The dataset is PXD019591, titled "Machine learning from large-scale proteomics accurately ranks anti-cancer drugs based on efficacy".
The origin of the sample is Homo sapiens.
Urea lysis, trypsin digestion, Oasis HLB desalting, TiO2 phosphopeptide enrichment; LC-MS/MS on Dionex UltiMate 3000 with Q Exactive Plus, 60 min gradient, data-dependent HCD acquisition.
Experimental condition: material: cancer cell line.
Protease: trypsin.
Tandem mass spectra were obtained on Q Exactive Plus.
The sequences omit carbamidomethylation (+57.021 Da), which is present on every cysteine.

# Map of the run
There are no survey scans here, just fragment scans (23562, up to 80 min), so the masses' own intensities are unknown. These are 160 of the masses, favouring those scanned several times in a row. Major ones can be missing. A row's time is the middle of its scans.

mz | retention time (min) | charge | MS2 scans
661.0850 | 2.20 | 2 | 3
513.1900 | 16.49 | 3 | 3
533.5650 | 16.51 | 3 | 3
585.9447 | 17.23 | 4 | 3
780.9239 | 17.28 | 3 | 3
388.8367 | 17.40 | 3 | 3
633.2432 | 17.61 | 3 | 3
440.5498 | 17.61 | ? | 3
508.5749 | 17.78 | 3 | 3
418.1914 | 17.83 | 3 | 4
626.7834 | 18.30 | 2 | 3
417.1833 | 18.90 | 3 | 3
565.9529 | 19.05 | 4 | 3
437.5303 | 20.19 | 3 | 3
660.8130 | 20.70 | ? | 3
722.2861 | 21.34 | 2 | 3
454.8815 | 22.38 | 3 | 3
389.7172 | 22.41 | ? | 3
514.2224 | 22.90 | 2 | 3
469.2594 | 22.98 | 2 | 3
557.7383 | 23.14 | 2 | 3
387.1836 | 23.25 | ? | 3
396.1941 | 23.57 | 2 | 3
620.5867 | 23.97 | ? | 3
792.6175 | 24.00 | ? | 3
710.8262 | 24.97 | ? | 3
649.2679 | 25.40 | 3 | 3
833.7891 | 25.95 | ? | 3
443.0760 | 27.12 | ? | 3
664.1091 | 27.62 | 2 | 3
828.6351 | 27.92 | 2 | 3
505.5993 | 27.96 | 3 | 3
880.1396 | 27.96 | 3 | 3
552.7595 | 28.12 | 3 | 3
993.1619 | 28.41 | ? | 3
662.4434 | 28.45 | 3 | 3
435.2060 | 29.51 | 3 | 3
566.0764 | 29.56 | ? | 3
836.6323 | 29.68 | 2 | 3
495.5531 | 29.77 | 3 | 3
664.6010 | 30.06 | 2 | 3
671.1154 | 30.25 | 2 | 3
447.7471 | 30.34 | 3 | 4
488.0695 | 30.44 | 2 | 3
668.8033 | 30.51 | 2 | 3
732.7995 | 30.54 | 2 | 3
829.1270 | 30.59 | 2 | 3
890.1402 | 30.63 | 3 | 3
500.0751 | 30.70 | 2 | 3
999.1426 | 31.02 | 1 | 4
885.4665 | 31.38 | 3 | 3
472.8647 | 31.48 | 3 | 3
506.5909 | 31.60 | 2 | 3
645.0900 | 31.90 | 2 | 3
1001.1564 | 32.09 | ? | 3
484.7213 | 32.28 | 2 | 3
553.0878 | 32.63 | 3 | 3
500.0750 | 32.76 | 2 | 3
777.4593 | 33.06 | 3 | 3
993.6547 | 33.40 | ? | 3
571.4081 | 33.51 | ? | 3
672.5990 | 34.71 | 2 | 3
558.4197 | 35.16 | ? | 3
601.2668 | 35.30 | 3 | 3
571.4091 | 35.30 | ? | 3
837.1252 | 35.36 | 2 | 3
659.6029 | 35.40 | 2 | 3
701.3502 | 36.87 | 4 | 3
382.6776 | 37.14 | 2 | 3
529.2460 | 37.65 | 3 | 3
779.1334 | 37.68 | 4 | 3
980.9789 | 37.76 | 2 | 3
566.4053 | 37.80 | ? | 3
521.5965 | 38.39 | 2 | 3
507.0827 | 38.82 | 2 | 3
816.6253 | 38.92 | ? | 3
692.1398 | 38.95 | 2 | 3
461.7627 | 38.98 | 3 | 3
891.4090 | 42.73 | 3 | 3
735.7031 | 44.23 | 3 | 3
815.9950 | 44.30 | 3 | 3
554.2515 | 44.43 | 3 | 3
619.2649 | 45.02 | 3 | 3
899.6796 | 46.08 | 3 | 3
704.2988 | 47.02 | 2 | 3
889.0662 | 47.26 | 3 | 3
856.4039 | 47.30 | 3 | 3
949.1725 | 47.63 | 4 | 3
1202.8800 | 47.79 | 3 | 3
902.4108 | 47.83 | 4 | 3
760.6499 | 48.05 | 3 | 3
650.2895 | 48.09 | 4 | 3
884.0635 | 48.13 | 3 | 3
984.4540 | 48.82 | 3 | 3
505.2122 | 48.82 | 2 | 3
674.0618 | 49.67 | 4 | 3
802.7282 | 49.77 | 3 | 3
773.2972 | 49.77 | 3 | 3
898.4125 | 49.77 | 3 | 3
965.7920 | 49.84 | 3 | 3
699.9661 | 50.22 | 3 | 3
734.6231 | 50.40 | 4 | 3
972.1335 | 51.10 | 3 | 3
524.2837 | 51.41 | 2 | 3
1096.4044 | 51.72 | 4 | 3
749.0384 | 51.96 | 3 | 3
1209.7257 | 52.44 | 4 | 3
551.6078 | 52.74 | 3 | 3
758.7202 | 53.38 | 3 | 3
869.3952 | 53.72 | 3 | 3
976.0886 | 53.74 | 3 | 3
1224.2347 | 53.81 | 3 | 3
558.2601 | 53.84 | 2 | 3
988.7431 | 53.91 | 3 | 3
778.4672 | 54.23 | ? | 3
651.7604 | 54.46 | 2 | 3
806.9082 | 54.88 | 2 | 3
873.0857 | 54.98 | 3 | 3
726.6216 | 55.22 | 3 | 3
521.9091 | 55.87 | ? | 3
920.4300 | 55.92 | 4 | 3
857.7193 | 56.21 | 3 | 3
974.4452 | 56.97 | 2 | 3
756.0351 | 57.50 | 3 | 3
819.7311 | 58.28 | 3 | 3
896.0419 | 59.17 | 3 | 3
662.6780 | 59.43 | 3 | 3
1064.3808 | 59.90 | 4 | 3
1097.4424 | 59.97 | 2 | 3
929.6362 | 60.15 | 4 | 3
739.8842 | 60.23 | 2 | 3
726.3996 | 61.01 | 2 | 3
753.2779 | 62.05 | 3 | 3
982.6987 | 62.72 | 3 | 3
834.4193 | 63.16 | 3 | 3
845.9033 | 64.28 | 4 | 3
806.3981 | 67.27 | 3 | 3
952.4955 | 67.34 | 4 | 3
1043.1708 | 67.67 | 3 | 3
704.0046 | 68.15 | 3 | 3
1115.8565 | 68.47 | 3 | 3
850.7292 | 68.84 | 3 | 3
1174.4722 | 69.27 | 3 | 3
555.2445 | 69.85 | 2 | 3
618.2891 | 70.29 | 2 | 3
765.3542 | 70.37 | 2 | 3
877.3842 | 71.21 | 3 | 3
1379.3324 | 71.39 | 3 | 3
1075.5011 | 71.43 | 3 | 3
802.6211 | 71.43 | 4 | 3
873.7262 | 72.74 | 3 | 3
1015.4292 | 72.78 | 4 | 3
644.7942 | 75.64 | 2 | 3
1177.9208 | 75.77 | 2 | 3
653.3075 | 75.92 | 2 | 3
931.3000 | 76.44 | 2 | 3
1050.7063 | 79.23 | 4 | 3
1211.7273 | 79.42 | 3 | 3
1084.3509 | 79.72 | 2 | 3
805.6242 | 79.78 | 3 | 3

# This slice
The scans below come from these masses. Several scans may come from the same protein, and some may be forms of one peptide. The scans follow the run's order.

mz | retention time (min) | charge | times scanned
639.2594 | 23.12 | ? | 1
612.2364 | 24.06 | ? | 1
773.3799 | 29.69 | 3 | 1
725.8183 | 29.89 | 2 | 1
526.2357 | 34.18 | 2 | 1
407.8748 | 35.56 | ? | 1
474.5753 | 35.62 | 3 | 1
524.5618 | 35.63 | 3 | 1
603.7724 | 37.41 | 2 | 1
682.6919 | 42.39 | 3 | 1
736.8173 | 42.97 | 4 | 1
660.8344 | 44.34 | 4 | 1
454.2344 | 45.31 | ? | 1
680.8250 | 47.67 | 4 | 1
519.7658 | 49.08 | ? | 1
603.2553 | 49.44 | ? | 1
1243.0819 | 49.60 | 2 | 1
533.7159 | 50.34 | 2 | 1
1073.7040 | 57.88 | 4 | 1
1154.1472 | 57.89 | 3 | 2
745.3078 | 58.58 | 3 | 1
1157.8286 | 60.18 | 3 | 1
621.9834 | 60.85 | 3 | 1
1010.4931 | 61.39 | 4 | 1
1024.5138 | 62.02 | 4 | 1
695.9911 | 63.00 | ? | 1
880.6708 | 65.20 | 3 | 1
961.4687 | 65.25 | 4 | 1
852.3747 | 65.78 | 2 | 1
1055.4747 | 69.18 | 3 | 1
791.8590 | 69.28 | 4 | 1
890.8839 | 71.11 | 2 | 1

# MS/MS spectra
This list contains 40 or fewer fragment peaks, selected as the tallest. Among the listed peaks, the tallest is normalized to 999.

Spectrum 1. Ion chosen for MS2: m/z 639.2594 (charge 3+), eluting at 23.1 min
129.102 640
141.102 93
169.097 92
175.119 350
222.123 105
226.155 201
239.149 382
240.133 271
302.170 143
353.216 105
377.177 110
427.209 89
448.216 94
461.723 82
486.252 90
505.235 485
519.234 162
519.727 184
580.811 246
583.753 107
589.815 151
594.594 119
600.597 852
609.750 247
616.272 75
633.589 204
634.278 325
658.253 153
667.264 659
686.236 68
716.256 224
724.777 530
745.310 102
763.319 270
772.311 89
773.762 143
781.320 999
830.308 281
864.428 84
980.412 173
Peptide call: QKIDDRDS(ph)DEEGASDR (firm)
Source protein: ATP-dependent RNA helicase DDX54 (DDX54, Q8TDD1)
Peak assignments: 175.119 is y1, 377.177 is y3, 448.216 is y4, 505.235 is y5, 634.278 is y6, 763.319 is y7, 716.256 is y12++, 773.762 is y13++, 830.308 is y14++, 616.272 is y6-H2O, 745.310 is y7-H2O, 609.750 is y11-H3PO4++, 667.264 is y12-H3PO4++, 724.777 is y13-H3PO4++, 781.320 is y14-H3PO4++, 239.149 is b2-H2O, 240.133 is b2-NH3, 353.216 is b3-NH3, 427.209 is b7-H2O++, 633.589 is parent-NH3+++

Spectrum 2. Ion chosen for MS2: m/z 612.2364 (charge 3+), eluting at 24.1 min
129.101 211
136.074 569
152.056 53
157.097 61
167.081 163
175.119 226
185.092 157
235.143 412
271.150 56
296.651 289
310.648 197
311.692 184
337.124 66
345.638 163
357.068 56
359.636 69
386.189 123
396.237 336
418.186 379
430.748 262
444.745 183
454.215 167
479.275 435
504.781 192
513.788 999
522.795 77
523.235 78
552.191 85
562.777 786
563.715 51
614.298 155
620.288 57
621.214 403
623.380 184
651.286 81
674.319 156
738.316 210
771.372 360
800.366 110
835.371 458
Peptide call: RNS(ph)NS(ph)PPSPSSM(ox)NQR (firm)
Source protein: Interferon regulatory factor 2-binding protein 2 (IRF2BP2, Q7Z5L9)
Peak assignments: 175.119 is y1, 651.286 is y5, 738.316 is y6, 835.371 is y7, 418.186 is y7++, 271.150 is b2, 552.191 is b4, 674.319 is y6-CH4SO, 771.372 is y7-CH4SO, 386.189 is y7-CH4SO++, 454.215 is b4-H3PO4, 621.214 is b5-H3PO4, 359.636 is b6-H3PO4++

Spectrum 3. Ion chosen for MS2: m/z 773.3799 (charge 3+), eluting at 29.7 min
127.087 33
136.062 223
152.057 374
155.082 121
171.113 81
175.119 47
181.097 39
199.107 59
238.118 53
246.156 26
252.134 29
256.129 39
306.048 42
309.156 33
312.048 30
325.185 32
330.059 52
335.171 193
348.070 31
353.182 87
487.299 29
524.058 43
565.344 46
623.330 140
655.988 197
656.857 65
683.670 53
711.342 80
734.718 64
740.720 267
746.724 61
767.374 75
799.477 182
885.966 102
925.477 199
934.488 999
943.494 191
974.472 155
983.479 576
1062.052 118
Peptide call: PGPTPSGTNVGSSGRS(ph)PSKAVAAR (fair) or PGPTPSGTNVGS(ph)SGRSPSKAVAAR (speculative) or PGPTPSGTNVGSS(ph)GRSPSKAVAAR (speculative)
Source protein: Protein transport protein Sec61 subunit beta (SEC61B, P60468)
Peak assignments (best match): 175.119 is y1, 246.156 is y2, 487.299 is y5, 799.477 is y8, 983.479 is y20++, 155.082 is b2, 252.134 is b3, 353.182 is b4, 656.857 is y14-H3PO4++, 885.966 is y19-H3PO4++, 934.488 is y20-H3PO4++, 974.472 is y20-H2O++, 1062.052 is y23-H3PO4++, 335.171 is b4-H2O, 711.342 is b16-H3PO4++, 127.087 is a2, 325.185 is a4, 740.720 is parent-H3PO4+++, 767.374 is parent-H2O+++, 171.113 is int(AV), 181.097 is int(PT-H2O), 199.107 is int(PT), 238.118 is int(GPT-H2O), 256.129 is int(GPT)

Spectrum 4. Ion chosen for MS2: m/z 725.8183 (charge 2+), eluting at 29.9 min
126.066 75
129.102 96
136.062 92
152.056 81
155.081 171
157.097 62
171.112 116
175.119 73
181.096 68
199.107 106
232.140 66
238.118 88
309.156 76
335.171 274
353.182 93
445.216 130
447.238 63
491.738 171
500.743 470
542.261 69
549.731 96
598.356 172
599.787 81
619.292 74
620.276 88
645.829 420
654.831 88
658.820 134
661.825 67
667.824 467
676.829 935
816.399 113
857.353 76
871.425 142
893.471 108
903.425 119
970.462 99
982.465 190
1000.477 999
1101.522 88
Peptide call: PGPTPSGTNVGSS(ph)GR (tentative) or PGPTPSGTNVGS(ph)SGR (tentative)
Source protein: Protein transport protein Sec61 subunit beta (SEC61B, P60468)
Peak assignments (best match): 175.119 is y1, 232.140 is y2, 857.353 is y8, 549.731 is y11++, 155.081 is b2, 353.182 is b4, 445.216 is y5-H3PO4, 816.399 is y9-H3PO4, 903.425 is y10-H3PO4, 1000.477 is y11-H3PO4, 500.743 is y11-H3PO4++, 1101.522 is y12-H3PO4, 335.171 is b4-H2O, 676.829 is parent-H3PO4++, 129.102 is int(VG-CO), 157.097 is int(VG), 171.112 is int(PT-CO), 181.096 is int(PT-H2O), 199.107 is int(PT)

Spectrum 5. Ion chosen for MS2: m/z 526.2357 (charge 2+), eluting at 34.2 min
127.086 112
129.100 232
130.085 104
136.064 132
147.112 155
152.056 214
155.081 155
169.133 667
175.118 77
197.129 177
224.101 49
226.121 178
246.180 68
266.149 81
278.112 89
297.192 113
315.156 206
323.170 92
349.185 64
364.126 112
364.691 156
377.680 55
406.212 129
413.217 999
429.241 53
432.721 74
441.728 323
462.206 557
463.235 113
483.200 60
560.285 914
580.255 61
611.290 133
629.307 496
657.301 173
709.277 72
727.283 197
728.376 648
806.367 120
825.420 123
Peptide call: AGPVS(ph)PGCVK (firm)
Source protein: Protein mono-ADP-ribosyltransferase PARP10 (PARP10, Q53GL7)
Peak assignments: 147.112 is y1, 246.180 is y2, 406.212 is y3, 463.235 is y4, 560.285 is y5, 727.283 is y6, 462.206 is y8++, 226.121 is b3, 130.085 is y1-NH3, 629.307 is y6-H3PO4, 709.277 is y6-H2O, 315.156 is y6-H3PO4++, 728.376 is y7-H3PO4, 364.691 is y7-H3PO4++, 825.420 is y8-H3PO4, 413.217 is y8-H3PO4++, 441.728 is y9-H3PO4++, 127.086 is int(GP-CO), 155.081 is int(GP), 169.133 is int(PV-CO), 197.129 is int(PV), 364.126 is int(PVS(ph))

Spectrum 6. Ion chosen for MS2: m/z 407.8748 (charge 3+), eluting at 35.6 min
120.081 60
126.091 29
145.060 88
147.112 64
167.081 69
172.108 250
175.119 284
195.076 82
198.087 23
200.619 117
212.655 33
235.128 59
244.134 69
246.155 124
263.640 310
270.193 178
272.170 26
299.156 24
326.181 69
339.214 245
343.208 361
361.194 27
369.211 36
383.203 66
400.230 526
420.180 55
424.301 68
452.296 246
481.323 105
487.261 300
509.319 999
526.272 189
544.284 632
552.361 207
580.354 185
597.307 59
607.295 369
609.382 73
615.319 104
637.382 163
Peptide call: SVRQIGT(ph)QPR (good)
Source protein: Tectonin beta-propeller repeat-containing protein 2 (TECPR2, O15040)
Peak assignments: 175.119 is y1, 272.170 is y2, 400.230 is y3, 200.619 is y3++, 343.208 is b3, 172.108 is b3++, 383.203 is y3-NH3, 326.181 is b3-NH3

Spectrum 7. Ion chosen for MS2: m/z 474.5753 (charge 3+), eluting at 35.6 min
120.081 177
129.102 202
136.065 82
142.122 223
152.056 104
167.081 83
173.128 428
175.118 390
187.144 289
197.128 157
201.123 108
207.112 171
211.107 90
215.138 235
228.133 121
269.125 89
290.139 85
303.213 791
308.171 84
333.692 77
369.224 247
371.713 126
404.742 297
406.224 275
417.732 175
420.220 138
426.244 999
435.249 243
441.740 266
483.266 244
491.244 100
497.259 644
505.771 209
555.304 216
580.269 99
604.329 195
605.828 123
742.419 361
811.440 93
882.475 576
Peptide call: ITVQAS(ph)PNLDKR (firm)
Source protein: Mitogen-activated protein kinase kinase kinase 21 (MAP3K21, Q5TCX8)
Peak assignments: 175.118 is y1, 303.213 is y2, 742.419 is y6, 371.713 is y6++, 215.138 is b2, 811.440 is y7-H3PO4, 406.224 is y7-H3PO4++, 882.475 is y8-H3PO4, 441.740 is y8-H3PO4++, 505.771 is y9-H3PO4++, 555.304 is y10-H3PO4++, 605.828 is y11-H3PO4++, 197.128 is b2-H2O, 187.144 is a2, 173.128 is int(TV-CO), 201.123 is int(TV), 228.133 is int(VQ)

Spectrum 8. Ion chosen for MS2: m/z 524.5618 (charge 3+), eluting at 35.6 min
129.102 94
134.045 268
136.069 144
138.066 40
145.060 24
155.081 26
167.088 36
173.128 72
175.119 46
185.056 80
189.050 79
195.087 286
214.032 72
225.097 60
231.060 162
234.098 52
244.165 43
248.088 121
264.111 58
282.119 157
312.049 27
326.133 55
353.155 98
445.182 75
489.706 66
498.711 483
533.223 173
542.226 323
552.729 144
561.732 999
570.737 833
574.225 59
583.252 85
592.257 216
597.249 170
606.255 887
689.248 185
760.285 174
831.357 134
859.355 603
Peptide call: HGSYEDAVHSGALND (firm)
Source protein: T-complex protein 1 subunit alpha (TCP1, P17987)
Peak assignments: 134.045 is y1, 248.088 is y2, 195.087 is b2, 282.119 is b3, 445.182 is b4, 574.225 is b5, 689.248 is b6, 760.285 is b7, 859.355 is b8, 498.711 is b9++, 542.226 is b10++, 570.737 is b11++, 606.255 is b12++, 231.060 is y2-NH3, 264.111 is b3-H2O, 489.706 is b9-H2O++, 533.223 is b10-H2O++, 561.732 is b11-H2O++, 597.249 is b12-H2O++, 831.357 is a8, 145.060 is int(GS), 225.097 is int(HS), 353.155 is int(HSGA)

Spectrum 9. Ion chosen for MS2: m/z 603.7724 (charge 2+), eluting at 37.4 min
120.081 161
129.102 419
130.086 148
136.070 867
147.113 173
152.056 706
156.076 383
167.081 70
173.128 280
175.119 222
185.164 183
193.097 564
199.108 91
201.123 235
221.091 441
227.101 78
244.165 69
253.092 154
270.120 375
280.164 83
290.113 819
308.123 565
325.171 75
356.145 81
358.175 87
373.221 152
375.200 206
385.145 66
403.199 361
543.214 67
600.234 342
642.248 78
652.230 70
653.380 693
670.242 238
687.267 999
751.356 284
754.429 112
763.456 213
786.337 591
Peptide call: GYSLVSGGTDNH (firm)
Source protein: Serine hydroxymethyltransferase, mitochondrial (SHMT2, P34897)
Peak assignments: 156.076 is y1, 270.120 is y2, 385.145 is y3, 543.214 is y5, 600.234 is y6, 687.267 is y7, 786.337 is y8, 221.091 is b2, 308.123 is b3, 253.092 is y2-NH3, 670.242 is y7-NH3, 290.113 is b3-H2O, 403.199 is b4-H2O, 193.097 is a2, 173.128 is int(SL-CO), 201.123 is int(SL)

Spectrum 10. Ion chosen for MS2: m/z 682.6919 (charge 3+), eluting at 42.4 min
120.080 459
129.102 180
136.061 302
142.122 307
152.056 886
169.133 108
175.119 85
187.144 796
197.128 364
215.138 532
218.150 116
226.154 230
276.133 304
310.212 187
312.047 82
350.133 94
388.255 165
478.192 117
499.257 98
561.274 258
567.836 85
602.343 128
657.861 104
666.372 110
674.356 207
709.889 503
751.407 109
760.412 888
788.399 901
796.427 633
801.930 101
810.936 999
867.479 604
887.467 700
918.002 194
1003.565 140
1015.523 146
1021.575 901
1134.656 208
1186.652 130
Peptide call: LTLTTSQS(ph)LPKPSSHGLAK (good) or LTLTTS(ph)QSLPKPSSHGLAK (speculative)
Source protein: Hyccin (HYCC1, Q9BYI3)
Peak assignments (best match): 218.150 is y2, 388.255 is y4, 796.427 is y8, 1021.575 is y10, 1134.656 is y11, 567.836 is y11++, 215.138 is b2, 674.356 is b12++, 129.102 is y1-H2O, 1003.565 is y10-H2O, 602.343 is y12-H3PO4++, 666.372 is y13-H3PO4++, 709.889 is y14-H3PO4++, 760.412 is y15-H3PO4++, 810.936 is y16-H3PO4++, 867.479 is y17-H3PO4++, 918.002 is y18-H3PO4++, 197.128 is b2-H2O, 310.212 is b3-H2O, 187.144 is a2, 226.154 is int(PK)

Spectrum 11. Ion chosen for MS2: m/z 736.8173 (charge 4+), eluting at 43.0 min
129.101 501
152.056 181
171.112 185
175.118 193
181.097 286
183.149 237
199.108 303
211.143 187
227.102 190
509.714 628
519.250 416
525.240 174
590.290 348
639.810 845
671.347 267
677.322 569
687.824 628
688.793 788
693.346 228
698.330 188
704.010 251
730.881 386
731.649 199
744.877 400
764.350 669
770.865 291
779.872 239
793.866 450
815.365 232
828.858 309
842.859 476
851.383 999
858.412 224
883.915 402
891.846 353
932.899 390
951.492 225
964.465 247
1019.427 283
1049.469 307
Peptide call: LREQGTES(ph)RSS(ph)T(ph)PLPTISSSAENTR (speculative) or LREQGTES(ph)RS(ph)ST(ph)PLPTISSSAENTR (speculative) or LREQGTESRS(ph)S(ph)T(ph)PLPTISSSAENTR (speculative) or LREQGT(ph)ESRSS(ph)T(ph)PLPTISSSAENTR (speculative)
Source protein: Lamina-associated polypeptide 2, isoforms beta/gamma (TMPO, P42167), if the peptide is right
Peak assignments (best match): 175.118 is y1, 519.250 is y4, 590.290 is y5, 677.322 is y6, 764.350 is y7, 851.383 is y8, 964.465 is y9, 891.846 is b14++, 842.859 is b14-H3PO4++

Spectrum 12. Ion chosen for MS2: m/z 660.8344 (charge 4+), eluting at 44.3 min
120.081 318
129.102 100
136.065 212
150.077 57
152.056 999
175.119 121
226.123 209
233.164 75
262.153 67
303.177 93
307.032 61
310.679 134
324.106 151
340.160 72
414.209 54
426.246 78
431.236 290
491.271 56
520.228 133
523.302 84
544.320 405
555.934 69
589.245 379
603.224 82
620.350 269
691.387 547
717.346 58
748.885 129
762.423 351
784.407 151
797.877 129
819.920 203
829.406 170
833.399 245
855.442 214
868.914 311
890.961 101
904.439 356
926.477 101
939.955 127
Peptide call: RS(ph)PVSPQLQQQHQAAAAAFLQQR (firm)
Source protein: Cytoplasmic polyadenylation element-binding protein 2 (CPEB2, Q7Z5Q1)
Peak assignments: 175.119 is y1, 303.177 is y2, 431.236 is y3, 544.320 is y4, 691.387 is y5, 762.423 is y6, 784.407 is y14++, 324.106 is b2, 520.228 is b4, 797.877 is b13++, 833.399 is b14++, 555.934 is b14+++, 868.914 is b15++, 904.439 is b16++, 939.955 is b17++, 414.209 is y3-NH3, 589.245 is b5-H2O, 748.885 is b13-H3PO4++, 819.920 is b15-H3PO4++, 855.442 is b16-H3PO4++, 890.961 is b17-H3PO4++, 926.477 is b18-H3PO4++, 120.081 is Imm-F

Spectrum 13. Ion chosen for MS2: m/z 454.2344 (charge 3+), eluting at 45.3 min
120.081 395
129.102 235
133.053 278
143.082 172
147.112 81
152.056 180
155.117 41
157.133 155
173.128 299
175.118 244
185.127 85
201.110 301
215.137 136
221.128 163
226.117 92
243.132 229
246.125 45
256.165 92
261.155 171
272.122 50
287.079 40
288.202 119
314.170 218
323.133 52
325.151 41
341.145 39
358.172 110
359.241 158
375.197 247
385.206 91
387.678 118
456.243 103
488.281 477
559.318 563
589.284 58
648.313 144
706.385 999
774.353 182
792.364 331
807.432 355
Peptide call: AALEALGSCLNNK (firm)
Source protein: Serine hydroxymethyltransferase, mitochondrial (SHMT2, P34897)
Peak assignments: 147.112 is y1, 261.155 is y2, 375.197 is y3, 488.281 is y4, 648.313 is y5, 792.364 is y7, 143.082 is b2, 256.165 is b3, 385.206 is b4, 456.243 is b5, 129.102 is y1-H2O, 358.172 is y3-NH3, 774.353 is y7-H2O, 387.678 is y7-H2O++, 314.170 is int(ALE)

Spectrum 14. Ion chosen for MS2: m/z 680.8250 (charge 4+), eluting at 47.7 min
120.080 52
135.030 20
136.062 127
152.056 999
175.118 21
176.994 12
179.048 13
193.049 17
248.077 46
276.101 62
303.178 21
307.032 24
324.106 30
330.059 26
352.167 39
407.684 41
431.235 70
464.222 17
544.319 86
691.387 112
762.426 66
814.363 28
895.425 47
Relative to scan 12, the neutral mass is about 79.96 Da heavier. The peaks in common include that scan's b2, y1, y2, y3, y4, y5 and y6.
Peptide call: RS(ph)PVS(ph)PQLQQQHQAAAAAFLQQR (good)
Source protein: Cytoplasmic polyadenylation element-binding protein 2 (CPEB2, Q7Z5Q1)
Peak assignments: 175.118 is y1, 303.178 is y2, 431.235 is y3, 544.319 is y4, 691.387 is y5, 762.426 is y6, 324.106 is b2, 814.363 is b7-H3PO4, 407.684 is b7-H3PO4++, 464.222 is b8-H3PO4++, 895.425 is b16-H3PO4++, 120.080 is Imm-F

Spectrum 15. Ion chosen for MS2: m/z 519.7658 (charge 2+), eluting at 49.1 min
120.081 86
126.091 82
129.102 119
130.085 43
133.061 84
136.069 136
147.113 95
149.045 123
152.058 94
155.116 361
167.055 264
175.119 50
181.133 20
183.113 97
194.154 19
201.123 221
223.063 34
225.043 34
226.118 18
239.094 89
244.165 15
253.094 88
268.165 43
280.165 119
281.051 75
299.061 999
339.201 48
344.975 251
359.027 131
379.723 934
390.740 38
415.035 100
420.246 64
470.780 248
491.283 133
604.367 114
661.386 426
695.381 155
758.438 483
Peptide call: S(ph)LPGLASSVK (firm)
Source protein: Probable ATP-dependent RNA helicase DDX28 (DDX28, Q9NUL7)
Peak assignments: 147.113 is y1, 420.246 is y4, 491.283 is y5, 604.367 is y6, 661.386 is y7, 758.438 is y8, 379.723 is y8++, 129.102 is y1-H2O, 130.085 is y1-NH3, 183.113 is b2-H3PO4, 280.165 is b3-H3PO4, 253.094 is a2, 470.780 is parent-H3PO4++, 268.165 is int(LPG), 339.201 is int(PGLA)

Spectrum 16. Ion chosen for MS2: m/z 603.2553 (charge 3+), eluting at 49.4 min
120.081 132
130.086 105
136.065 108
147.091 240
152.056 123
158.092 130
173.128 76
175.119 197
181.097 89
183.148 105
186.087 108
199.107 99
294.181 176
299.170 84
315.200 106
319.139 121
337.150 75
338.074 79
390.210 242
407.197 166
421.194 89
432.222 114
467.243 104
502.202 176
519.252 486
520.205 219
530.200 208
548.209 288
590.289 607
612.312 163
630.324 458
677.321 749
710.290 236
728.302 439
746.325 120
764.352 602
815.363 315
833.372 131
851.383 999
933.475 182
Peptide call: S(ph)ST(ph)PLPTISSSAENTR (tentative) or SS(ph)T(ph)PLPTISSSAENTR (speculative) or S(ph)S(ph)TPLPTISSSAENTR (speculative)
Source protein: Lamina-associated polypeptide 2, isoforms beta/gamma (TMPO, P42167)
Peak assignments (best match): 175.119 is y1, 390.210 is y3, 519.252 is y4, 590.289 is y5, 677.321 is y6, 764.352 is y7, 851.383 is y8, 158.092 is y1-NH3, 833.372 is y8-H2O, 338.074 is b3-H3PO4, 548.209 is b5-H3PO4, 181.097 is int(PT-H2O), 199.107 is int(PT)

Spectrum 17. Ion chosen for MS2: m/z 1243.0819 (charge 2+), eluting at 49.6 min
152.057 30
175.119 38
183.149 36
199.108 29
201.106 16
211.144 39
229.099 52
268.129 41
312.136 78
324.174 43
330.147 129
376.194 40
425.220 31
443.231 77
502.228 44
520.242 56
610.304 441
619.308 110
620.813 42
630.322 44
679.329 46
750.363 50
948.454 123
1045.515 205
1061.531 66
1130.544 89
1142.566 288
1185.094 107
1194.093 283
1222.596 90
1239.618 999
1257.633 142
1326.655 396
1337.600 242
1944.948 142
Peptide call: IPMTPTSSFVSPPPPTAS(ph)PHSNR (firm)
Source protein: Interferon regulatory factor 2-binding protein 2 (IRF2BP2, Q7Z5L9)
Peak assignments: 175.119 is y1, 376.194 is y3, 610.304 is y5, 1337.600 is y12, 211.144 is b2, 443.231 is b4, 1061.531 is b10, 679.329 is y6-H3PO4, 750.363 is y7-H3PO4, 948.454 is y9-H3PO4, 1045.515 is y10-H3PO4, 1142.566 is y11-H3PO4, 1239.618 is y12-H3PO4, 1326.655 is y13-H3PO4, 1944.948 is y19-H3PO4, 324.174 is b3-H2O, 425.220 is b4-H2O, 1130.544 is b11-H2O, 183.149 is a2, 1194.093 is parent-H3PO4++, 199.108 is int(TP), 201.106 is int(PM-CO), 229.099 is int(PM), 312.136 is int(PMT-H2O), 330.147 is int(PMT), 520.242 is int(PTSSF), 619.308 is int(PTSSFV)

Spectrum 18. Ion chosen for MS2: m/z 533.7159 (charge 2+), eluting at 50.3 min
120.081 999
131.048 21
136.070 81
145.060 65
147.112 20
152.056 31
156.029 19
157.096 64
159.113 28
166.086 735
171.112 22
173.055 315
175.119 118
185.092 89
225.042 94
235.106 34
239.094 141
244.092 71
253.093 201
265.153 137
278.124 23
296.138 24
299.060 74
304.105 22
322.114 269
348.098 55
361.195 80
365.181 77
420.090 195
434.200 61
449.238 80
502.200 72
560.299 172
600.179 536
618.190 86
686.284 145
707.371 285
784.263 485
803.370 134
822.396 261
Peptide call: DHS(ph)PTPSVF (firm)
Source protein: Pre-mRNA 3'-end-processing factor FIP1 (FIP1L1, Q6UN15)
Peak assignments: 166.086 is y1, 265.153 is y2, 449.238 is y4, 253.093 is b2, 420.090 is b3, 618.190 is b5, 322.114 is b3-H3PO4, 600.179 is b5-H2O, 784.263 is b7-H2O, 803.370 is b8-H3PO4, 157.096 is int(PS-CO), 185.092 is int(PS), 120.081 is Imm-F

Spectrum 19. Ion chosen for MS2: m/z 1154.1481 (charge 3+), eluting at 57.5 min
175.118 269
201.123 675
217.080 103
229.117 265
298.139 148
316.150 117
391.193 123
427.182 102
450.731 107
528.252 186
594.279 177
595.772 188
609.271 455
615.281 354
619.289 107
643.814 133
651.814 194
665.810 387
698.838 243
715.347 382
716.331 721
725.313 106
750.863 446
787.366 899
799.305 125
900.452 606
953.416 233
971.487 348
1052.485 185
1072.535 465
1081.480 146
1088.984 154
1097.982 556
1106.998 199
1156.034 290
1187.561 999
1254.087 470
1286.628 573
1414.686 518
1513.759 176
Peptide call: DISEGGES(ph)PVVQS(ph)DEEEVQVDTALATSHTDR (good)
Source protein: Dysbindin (DTNBP1, Q96EV8)
Peak assignments: 175.118 is y1, 391.193 is y3, 528.252 is y4, 615.281 is y5, 716.331 is y6, 787.366 is y7, 900.452 is y8, 450.731 is y8++, 971.487 is y9, 1072.535 is y10, 1187.561 is y11, 594.279 is y11++, 1286.628 is y12, 643.814 is y12++, 1414.686 is y13, 1513.759 is y14, 229.117 is b2, 316.150 is b3, 698.838 is y13-H2O++, 1106.998 is y20-H3PO4++, 298.139 is b3-H2O, 427.182 is b4-H2O, 953.416 is b10-H3PO4, 1052.485 is b11-H3PO4, 201.123 is a2, 217.080 is int(SE)

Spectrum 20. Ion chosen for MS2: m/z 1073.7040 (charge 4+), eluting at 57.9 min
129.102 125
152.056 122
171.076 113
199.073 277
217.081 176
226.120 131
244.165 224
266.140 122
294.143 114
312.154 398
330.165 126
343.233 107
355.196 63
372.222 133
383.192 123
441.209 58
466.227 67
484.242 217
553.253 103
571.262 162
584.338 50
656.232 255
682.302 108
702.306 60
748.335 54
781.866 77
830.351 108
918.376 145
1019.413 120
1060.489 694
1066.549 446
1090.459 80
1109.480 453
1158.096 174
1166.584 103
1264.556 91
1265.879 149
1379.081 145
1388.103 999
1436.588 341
Peptide call: ESLATSEMSAFHQPGPCEDPSCLTHGDYYDNLSLAS(ph)PK (tentative) or ESLATSEMSAFHQPGPCEDPSCLTHGDYYDNLS(ph)LASPK (speculative)
Source protein: LIM domain-containing protein 1 (LIMD1, Q9UGP4), if the peptide is right
Peak assignments (best match): 244.165 is y2, 830.351 is y14++, 1109.480 is y19++, 217.081 is b2, 330.165 is b3, 129.102 is y1-H2O, 584.338 is y6-H3PO4, 1060.489 is y19-H3PO4++, 1388.103 is y25-H3PO4++, 199.073 is b2-H2O, 312.154 is b3-H2O, 383.192 is b4-H2O, 484.242 is b5-H2O, 571.262 is b6-H2O, 918.376 is b9-H2O, 226.120 is int(QP), 656.232 is int(PGPCED)

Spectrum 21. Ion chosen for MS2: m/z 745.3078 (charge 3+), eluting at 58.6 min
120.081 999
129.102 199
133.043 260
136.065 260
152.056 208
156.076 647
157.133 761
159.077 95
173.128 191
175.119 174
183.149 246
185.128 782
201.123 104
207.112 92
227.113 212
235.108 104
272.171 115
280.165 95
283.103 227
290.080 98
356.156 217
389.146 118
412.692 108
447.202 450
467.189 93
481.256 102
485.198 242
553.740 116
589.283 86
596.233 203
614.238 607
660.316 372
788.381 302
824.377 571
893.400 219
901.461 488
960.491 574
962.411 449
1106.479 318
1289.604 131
Peptide call: ALASNTSFFSGCS(ph)PIEEEAH (good)
Source protein: Chromosome-associated kinesin KIF4A (KIF4A, O95239) (or a close relative)
Peak assignments: 156.076 is y1, 227.113 is y2, 356.156 is y3, 485.198 is y4, 614.238 is y5, 824.377 is y7, 412.692 is y7++, 185.128 is b2, 467.189 is y4-H2O, 596.233 is y5-H2O, 893.400 is y8-H3PO4, 447.202 is y8-H3PO4++, 157.133 is a2, 159.077 is int(AS), 207.112 is int(SF-CO), 235.108 is int(SF), 120.081 is Imm-F, 133.043 is Imm-C(cam)

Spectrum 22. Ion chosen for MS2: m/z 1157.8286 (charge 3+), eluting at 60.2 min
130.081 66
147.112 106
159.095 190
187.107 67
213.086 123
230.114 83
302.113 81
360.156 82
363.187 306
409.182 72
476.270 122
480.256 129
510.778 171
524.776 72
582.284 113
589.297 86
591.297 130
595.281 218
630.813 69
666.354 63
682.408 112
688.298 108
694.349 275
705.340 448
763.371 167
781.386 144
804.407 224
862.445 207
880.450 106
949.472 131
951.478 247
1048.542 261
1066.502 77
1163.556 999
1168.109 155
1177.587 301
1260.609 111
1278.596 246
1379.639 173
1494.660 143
Peptide call: SVVGHDVSVS(ph)VETQGDDWDTDPDFVNDISEK (firm)
Source protein: Hematopoietic lineage cell-specific protein (HCLS1, P14317)
Peak assignments: 147.112 is y1, 363.187 is y3, 476.270 is y4, 591.297 is y5, 705.340 is y6, 804.407 is y7, 951.478 is y8, 1066.502 is y9, 1163.556 is y10, 582.284 is y10++, 1379.639 is y12, 1494.660 is y13, 187.107 is b2, 480.256 is b5, 595.281 is b6, 694.349 is b7, 781.386 is b8, 880.450 is b9, 763.371 is b8-H2O, 862.445 is b9-H2O, 949.472 is b10-H3PO4, 1048.542 is b11-H3PO4, 524.776 is b11-H3PO4++, 1177.587 is b12-H3PO4, 589.297 is b12-H3PO4++, 666.354 is a7, 213.086 is int(DP), 230.114 is int(TQ), 302.113 is int(DW), 360.156 is int(PDF), 409.182 is int(VGHD)

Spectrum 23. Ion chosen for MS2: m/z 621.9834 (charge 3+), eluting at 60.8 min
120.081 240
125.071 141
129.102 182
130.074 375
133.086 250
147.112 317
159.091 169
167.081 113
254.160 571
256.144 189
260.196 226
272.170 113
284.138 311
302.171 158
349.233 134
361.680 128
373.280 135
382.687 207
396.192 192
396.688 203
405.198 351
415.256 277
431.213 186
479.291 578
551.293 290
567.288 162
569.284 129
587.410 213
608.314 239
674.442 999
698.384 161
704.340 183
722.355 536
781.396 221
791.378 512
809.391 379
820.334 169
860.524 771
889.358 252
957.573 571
Peptide call: RPLS(ph)DGNSPWSTILIK (firm)
Source protein: Mitogen-activated protein kinase kinase kinase 21 (MAP3K21, Q5TCX8)
Peak assignments: 147.112 is y1, 260.196 is y2, 373.280 is y3, 587.410 is y5, 674.442 is y6, 860.524 is y7, 957.573 is y8, 479.291 is y8++, 254.160 is b2, 820.334 is b7, 129.102 is y1-H2O, 349.233 is b3-H2O, 551.293 is b5-H3PO4, 608.314 is b6-H3PO4, 722.355 is b7-H3PO4, 361.680 is b7-H3PO4++, 809.391 is b8-H3PO4, 889.358 is b8-H2O, 405.198 is b8-H3PO4++, 256.144 is int(PW-CO), 284.138 is int(PW), 302.171 is int(STI), 415.256 is int(STIL), 698.384 is int(PWSTIL), 159.091 is Imm-W

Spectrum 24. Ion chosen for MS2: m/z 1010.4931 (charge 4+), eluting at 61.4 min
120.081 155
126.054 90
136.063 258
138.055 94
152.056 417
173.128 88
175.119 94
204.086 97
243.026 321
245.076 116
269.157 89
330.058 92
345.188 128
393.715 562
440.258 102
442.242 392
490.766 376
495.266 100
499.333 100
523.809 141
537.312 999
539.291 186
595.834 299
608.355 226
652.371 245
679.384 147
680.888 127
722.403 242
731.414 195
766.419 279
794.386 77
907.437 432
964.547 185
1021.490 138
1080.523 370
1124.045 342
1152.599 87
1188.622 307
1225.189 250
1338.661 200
Peptide call: GSPPRPPPPPPLLGTVSS(ph)PSSS(ph)PTHLWTGEVSAAPPPAR (speculative) or GSPPRPPPPPPLLGTVSS(ph)PSS(ph)SPTHLWTGEVSAAPPPAR (speculative) or GSPPRPPPPPPLLGTVSSPSS(ph)S(ph)PTHLWTGEVSAAPPPAR (speculative) or GSPPRPPPPPPLLGTVSSPS(ph)SS(ph)PTHLWTGEVSAAPPPAR (speculative)
Source protein: Protein FAM117B (FAM117B, Q6P1L5), if the peptide is right
Peak assignments (best match): 175.119 is y1, 440.258 is y4, 537.312 is y5, 269.157 is y5++, 608.355 is y6, 679.384 is y7, 766.419 is y8, 1152.599 is y12, 1338.661 is y13, 495.266 is b5, 345.188 is b7++, 393.715 is b8++, 442.242 is b9++, 490.766 is b10++, 539.291 is b11++, 595.834 is b12++, 652.371 is b13++, 680.888 is b14++, 731.414 is b15++, 722.403 is b15-H2O++

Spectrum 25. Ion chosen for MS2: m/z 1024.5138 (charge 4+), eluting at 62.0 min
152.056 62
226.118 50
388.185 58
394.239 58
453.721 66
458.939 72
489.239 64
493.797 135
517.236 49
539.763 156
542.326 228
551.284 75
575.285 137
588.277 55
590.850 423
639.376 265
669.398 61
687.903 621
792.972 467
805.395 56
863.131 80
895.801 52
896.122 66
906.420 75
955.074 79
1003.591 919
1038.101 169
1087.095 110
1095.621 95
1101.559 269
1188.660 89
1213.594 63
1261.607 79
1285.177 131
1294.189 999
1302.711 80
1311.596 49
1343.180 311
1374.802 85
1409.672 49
Peptide call: QYLEAFATATASGVPNGEDS(ph)PPQVPLPPPPPPPPRPVAR (good)
Source protein: Zinc finger and BTB domain-containing protein 7B (ZBTB7B, O15156)
Peak assignments: 493.797 is y9++, 542.326 is y10++, 590.850 is y11++, 394.239 is y11+++, 639.376 is y12++, 1374.802 is y13, 687.903 is y13++, 458.939 is y13+++, 792.972 is y15++, 955.074 is y18++, 1003.591 is y19++, 669.398 is y19+++, 1087.095 is y20++, 1343.180 is y25++, 895.801 is y25+++, 1311.596 is b13, 1038.101 is y20-H3PO4++, 1095.621 is y21-H3PO4++, 1188.660 is y23-H3PO4++, 1294.189 is y25-H3PO4++, 388.185 is b3-NH3, 517.236 is b4-NH3, 588.277 is b5-NH3, 805.395 is b7-H2O, 906.420 is b8-H2O, 226.118 is int(PQ)

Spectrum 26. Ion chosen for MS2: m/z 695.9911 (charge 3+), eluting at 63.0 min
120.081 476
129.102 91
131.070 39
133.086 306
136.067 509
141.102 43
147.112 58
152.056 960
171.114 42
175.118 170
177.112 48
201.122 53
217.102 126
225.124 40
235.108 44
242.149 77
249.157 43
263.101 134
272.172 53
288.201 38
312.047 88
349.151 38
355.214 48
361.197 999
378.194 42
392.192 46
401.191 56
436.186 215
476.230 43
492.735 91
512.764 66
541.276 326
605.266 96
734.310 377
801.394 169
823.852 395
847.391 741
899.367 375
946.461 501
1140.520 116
Peptide call: LDRSS(ph)PYIQVLEEDWR (fair) or LDRS(ph)SPYIQVLEEDWR (speculative)
Source protein: Caspase recruitment domain-containing protein 9 (CARD9, Q9H257)
Peak assignments (best match): 175.118 is y1, 361.197 is y2, 476.230 is y3, 605.266 is y4, 734.310 is y5, 847.391 is y6, 946.461 is y7, 899.367 is b7, 1140.520 is b9, 541.276 is b5-H3PO4, 801.394 is b7-H3PO4, 401.191 is b7-H3PO4++, 201.122 is a2, 242.149 is int(IQ)

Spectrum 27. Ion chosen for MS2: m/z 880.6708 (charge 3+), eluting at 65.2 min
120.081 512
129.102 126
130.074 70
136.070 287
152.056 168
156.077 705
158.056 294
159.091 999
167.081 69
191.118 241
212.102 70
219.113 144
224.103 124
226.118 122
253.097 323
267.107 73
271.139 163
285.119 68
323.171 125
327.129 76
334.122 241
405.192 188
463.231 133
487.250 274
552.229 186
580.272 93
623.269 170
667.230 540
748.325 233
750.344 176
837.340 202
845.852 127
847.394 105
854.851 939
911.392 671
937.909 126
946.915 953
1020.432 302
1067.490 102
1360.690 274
Peptide call: AFWM(ox)AIGGDRDEIEGLS(ph)S(ph)DEEH (good)
Source protein: Alpha- and gamma-adaptin-binding protein p34 (AAGAB, Q6PD74)
Peak assignments: 156.077 is y1, 285.119 is y2, 219.113 is b2, 405.192 is b3, 552.229 is b4, 623.269 is b5, 267.107 is y2-H2O, 191.118 is a2, 120.081 is Imm-F, 159.091 is Imm-W

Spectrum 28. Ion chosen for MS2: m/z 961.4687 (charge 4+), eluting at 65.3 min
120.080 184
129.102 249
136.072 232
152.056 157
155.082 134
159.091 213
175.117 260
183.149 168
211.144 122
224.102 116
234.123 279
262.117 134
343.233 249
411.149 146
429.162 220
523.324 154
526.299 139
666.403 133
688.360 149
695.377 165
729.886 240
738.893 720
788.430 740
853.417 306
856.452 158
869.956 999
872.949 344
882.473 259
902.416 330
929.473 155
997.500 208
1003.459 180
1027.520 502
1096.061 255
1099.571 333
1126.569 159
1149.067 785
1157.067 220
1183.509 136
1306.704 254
Peptide call: GIQNIDPESDPYVTPGSVLGGTATS(ph)PIVDTDHQLLR (tentative)
Source protein: Trinucleotide repeat-containing gene 6B protein (TNRC6B, Q9UPQ9), if the peptide is right
Peak assignments: 175.117 is y1, 666.403 is y5, 882.473 is y7, 997.500 is y8, 1306.704 is y11, 526.299 is b5, 688.360 is y12-H3PO4++, 738.893 is y13-H3PO4++, 1149.067 is y22-NH3++, 429.162 is int(DPES), 136.072 is Imm-Y

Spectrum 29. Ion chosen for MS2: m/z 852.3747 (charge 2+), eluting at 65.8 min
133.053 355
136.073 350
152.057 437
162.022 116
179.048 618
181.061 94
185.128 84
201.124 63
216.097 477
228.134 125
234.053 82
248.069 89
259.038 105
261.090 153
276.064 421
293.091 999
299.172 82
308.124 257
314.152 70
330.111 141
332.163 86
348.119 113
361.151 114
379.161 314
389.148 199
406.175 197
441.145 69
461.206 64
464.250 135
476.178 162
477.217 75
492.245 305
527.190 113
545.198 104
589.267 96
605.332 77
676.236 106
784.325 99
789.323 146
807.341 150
Peptide call: SQMESMLISGYALNC (firm)
Source protein: T-complex protein 1 subunit alpha (TCP1, P17987)
Peak assignments: 179.048 is y1, 293.091 is y2, 406.175 is y3, 477.217 is y4, 784.325 is y7, 216.097 is b2, 476.178 is b4, 807.341 is b7, 276.064 is y2-NH3, 389.148 is y3-NH3, 330.111 is b3-NH3, 545.198 is b5-H2O, 676.236 is b6-H2O, 789.323 is b7-H2O, 185.128 is int(AL), 201.124 is int(IS), 228.134 is int(LN), 261.090 is int(ME), 299.172 is int(ALN), 308.124 is int(SGY), 314.152 is int(SML-H2O), 332.163 is int(SML), 348.119 is int(MES), 379.161 is int(SGYA), 461.206 is int(ESML), 136.073 is Imm-Y

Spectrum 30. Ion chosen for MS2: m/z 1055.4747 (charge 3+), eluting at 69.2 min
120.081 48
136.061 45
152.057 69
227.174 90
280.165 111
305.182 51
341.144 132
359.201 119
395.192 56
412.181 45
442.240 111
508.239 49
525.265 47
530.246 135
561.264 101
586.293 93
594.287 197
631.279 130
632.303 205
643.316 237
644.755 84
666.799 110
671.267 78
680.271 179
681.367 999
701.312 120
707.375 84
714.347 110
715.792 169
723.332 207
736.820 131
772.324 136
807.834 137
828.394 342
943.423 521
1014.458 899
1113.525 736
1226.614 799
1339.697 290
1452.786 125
Peptide call: TT(ph)PPEAAQNGQS(ph)PMAALILVADNAGGSHASK (fair) or T(ph)TPPEAAQNGQS(ph)PMAALILVADNAGGSHASK (speculative)
Source protein: Interferon regulatory factor 2-binding protein 2 (IRF2BP2, Q7Z5L9)
Peak assignments (best match): 305.182 is y3, 442.240 is y4, 586.293 is y6, 643.316 is y7, 714.347 is y8, 828.394 is y9, 943.423 is y10, 1014.458 is y11, 1113.525 is y12, 1226.614 is y13, 1339.697 is y14, 1452.786 is y15, 508.239 is b5-H3PO4, 227.174 is int(LI), 395.192 is int(PPEA), 594.287 is int(PPEAAQ)

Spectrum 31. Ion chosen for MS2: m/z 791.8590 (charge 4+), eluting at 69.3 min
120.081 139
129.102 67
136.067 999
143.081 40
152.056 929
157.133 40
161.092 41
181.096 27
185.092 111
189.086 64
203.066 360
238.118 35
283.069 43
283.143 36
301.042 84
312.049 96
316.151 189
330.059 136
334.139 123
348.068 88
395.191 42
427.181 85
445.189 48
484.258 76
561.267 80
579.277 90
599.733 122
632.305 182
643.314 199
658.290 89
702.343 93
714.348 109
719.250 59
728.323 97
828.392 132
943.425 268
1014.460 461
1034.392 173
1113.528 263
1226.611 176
Peptide call: TT(ph)PPEAAQNGQS(ph)PMAALILVADNAGGSHASK (fair) or T(ph)TPPEAAQNGQS(ph)PMAALILVADNAGGSHASK (speculative)
Source protein: Interferon regulatory factor 2-binding protein 2 (IRF2BP2, Q7Z5L9)
Peak assignments (best match): 643.314 is y7, 714.348 is y8, 828.392 is y9, 943.425 is y10, 1014.460 is y11, 1113.528 is y12, 1226.611 is y13, 283.069 is b2, 129.102 is y1-H2O, 185.092 is b2-H3PO4, 579.277 is b6-H3PO4, 395.191 is int(PPEA), 484.258 is int(PMAAL)

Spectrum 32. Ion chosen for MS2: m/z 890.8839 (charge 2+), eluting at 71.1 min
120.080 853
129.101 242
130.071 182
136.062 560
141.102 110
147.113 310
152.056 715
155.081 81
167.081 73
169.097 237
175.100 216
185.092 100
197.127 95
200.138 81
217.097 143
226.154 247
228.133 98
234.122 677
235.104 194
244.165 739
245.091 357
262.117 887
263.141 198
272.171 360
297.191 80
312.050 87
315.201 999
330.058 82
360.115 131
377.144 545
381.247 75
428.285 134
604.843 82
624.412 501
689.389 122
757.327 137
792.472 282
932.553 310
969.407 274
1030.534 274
Peptide call: NFDFEGS(ph)LS(ph)PVIAPK (firm)
Source protein: Anaphase-promoting complex subunit 1 (ANAPC1, Q9H1A4)
Peak assignments: 147.113 is y1, 244.165 is y2, 315.201 is y3, 428.285 is y4, 624.412 is y6, 262.117 is b2, 377.144 is b3, 129.101 is y1-H2O, 226.154 is y2-H2O, 297.191 is y3-H2O, 1030.534 is y10-H3PO4, 245.091 is b2-NH3, 360.115 is b3-NH3, 234.122 is a2, 141.102 is int(AP-CO), 169.097 is int(AP), 197.127 is int(PV), 381.247 is int(PVIA), 120.080 is Imm-F

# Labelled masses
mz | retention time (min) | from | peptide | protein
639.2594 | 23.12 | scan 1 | QKIDDRDS(ph)DEEGASDR | DDX54
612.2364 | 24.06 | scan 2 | RNS(ph)NS(ph)PPSPSSM(ox)NQR | IRF2BP2
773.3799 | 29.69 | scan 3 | PGPTPSGTNVGSSGRS(ph)PSKAVAAR (site uncertain) | SEC61B
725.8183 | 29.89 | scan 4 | PGPTPSGTNVGSS(ph)GR (site uncertain) | SEC61B
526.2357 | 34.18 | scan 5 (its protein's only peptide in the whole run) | AGPVS(ph)PGCVK | PARP10 (rests on one peptide)
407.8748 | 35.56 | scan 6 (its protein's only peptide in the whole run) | SVRQIGT(ph)QPR | TECPR2 (rests on one peptide)
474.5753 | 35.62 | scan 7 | ITVQAS(ph)PNLDKR | MAP3K21
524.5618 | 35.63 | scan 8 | HGSYEDAVHSGALND | TCP1
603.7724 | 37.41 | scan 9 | GYSLVSGGTDNH | SHMT2
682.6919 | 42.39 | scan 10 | LTLTTSQS(ph)LPKPSSHGLAK (site uncertain) | HYCC1
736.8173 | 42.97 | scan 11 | LREQGTES(ph)RSS(ph)T(ph)PLPTISSSAENTR (only a guess) | TMPO, if the peptide is right
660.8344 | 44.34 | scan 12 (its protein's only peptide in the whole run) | RS(ph)PVSPQLQQQHQAAAAAFLQQR | CPEB2 (rests on one peptide)
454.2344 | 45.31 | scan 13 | AALEALGSCLNNK | SHMT2
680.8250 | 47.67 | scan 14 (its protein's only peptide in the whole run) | RS(ph)PVS(ph)PQLQQQHQAAAAAFLQQR | CPEB2 (rests on one peptide)
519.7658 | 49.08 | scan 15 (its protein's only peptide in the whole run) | S(ph)LPGLASSVK | DDX28 (rests on one peptide)
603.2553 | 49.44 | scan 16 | S(ph)ST(ph)PLPTISSSAENTR (site uncertain) | TMPO
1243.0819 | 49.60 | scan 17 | IPMTPTSSFVSPPPPTAS(ph)PHSNR | IRF2BP2
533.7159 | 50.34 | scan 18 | DHS(ph)PTPSVF | FIP1L1
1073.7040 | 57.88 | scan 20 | ESLATSEMSAFHQPGPCEDPSCLTHGDYYDNLSLAS(ph)PK (only a guess) | LIMD1, if the peptide is right
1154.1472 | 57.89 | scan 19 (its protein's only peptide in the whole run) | DISEGGES(ph)PVVQS(ph)DEEEVQVDTALATSHTDR | DTNBP1 (rests on one peptide)
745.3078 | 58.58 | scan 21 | ALASNTSFFSGCS(ph)PIEEEAH | KIF4A (or a close relative)
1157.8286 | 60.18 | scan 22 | SVVGHDVSVS(ph)VETQGDDWDTDPDFVNDISEK | HCLS1
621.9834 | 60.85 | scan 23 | RPLS(ph)DGNSPWSTILIK | MAP3K21
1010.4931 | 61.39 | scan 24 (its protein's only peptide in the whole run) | GSPPRPPPPPPLLGTVSS(ph)PSSS(ph)PTHLWTGEVSAAPPPAR (only a guess) | FAM117B, if the peptide is right (rests on one peptide)
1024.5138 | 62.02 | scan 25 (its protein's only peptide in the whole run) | QYLEAFATATASGVPNGEDS(ph)PPQVPLPPPPPPPPRPVAR | ZBTB7B (rests on one peptide)
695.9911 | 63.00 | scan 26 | LDRSS(ph)PYIQVLEEDWR (site uncertain) | CARD9
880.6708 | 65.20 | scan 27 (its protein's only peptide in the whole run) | AFWM(ox)AIGGDRDEIEGLS(ph)S(ph)DEEH | AAGAB (rests on one peptide)
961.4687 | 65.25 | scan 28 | GIQNIDPESDPYVTPGSVLGGTATS(ph)PIVDTDHQLLR (uncertain) | TNRC6B, if the peptide is right
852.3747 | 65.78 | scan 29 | SQMESMLISGYALNC | TCP1
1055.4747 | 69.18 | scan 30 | TT(ph)PPEAAQNGQS(ph)PMAALILVADNAGGSHASK (site uncertain) | IRF2BP2
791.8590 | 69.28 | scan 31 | TT(ph)PPEAAQNGQS(ph)PMAALILVADNAGGSHASK (site uncertain) | IRF2BP2
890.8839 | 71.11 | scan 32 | NFDFEGS(ph)LS(ph)PVIAPK | ANAPC1

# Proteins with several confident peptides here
- Scans 2, 17, 30 and 31: 3 peptides of Interferon regulatory factor 2-binding protein 2 (IRF2BP2, Q7Z5L9). These scans cover residues 389-442 and 453-467 of its 587 residues.
- Scans 3 and 4: 2 peptides of Protein transport protein Sec61 subunit beta (SEC61B, P60468). These scans cover residues 2-25 of its 96 residues.
- Scans 7 and 23: 2 peptides of Mitogen-activated protein kinase kinase kinase 21 (MAP3K21, Q5TCX8). These scans cover residues 523-534 and 611-626 of its 1036 residues.
- Scans 8 and 29: 2 peptides of T-complex protein 1 subunit alpha (TCP1, P17987). These scans cover residues 204-218 and 542-556 of its 556 residues.
- Scans 9 and 13: 2 peptides of Serine hydroxymethyltransferase, mitochondrial (SHMT2, P34897). These scans cover residues 83-95 and 369-380 of its 504 residues.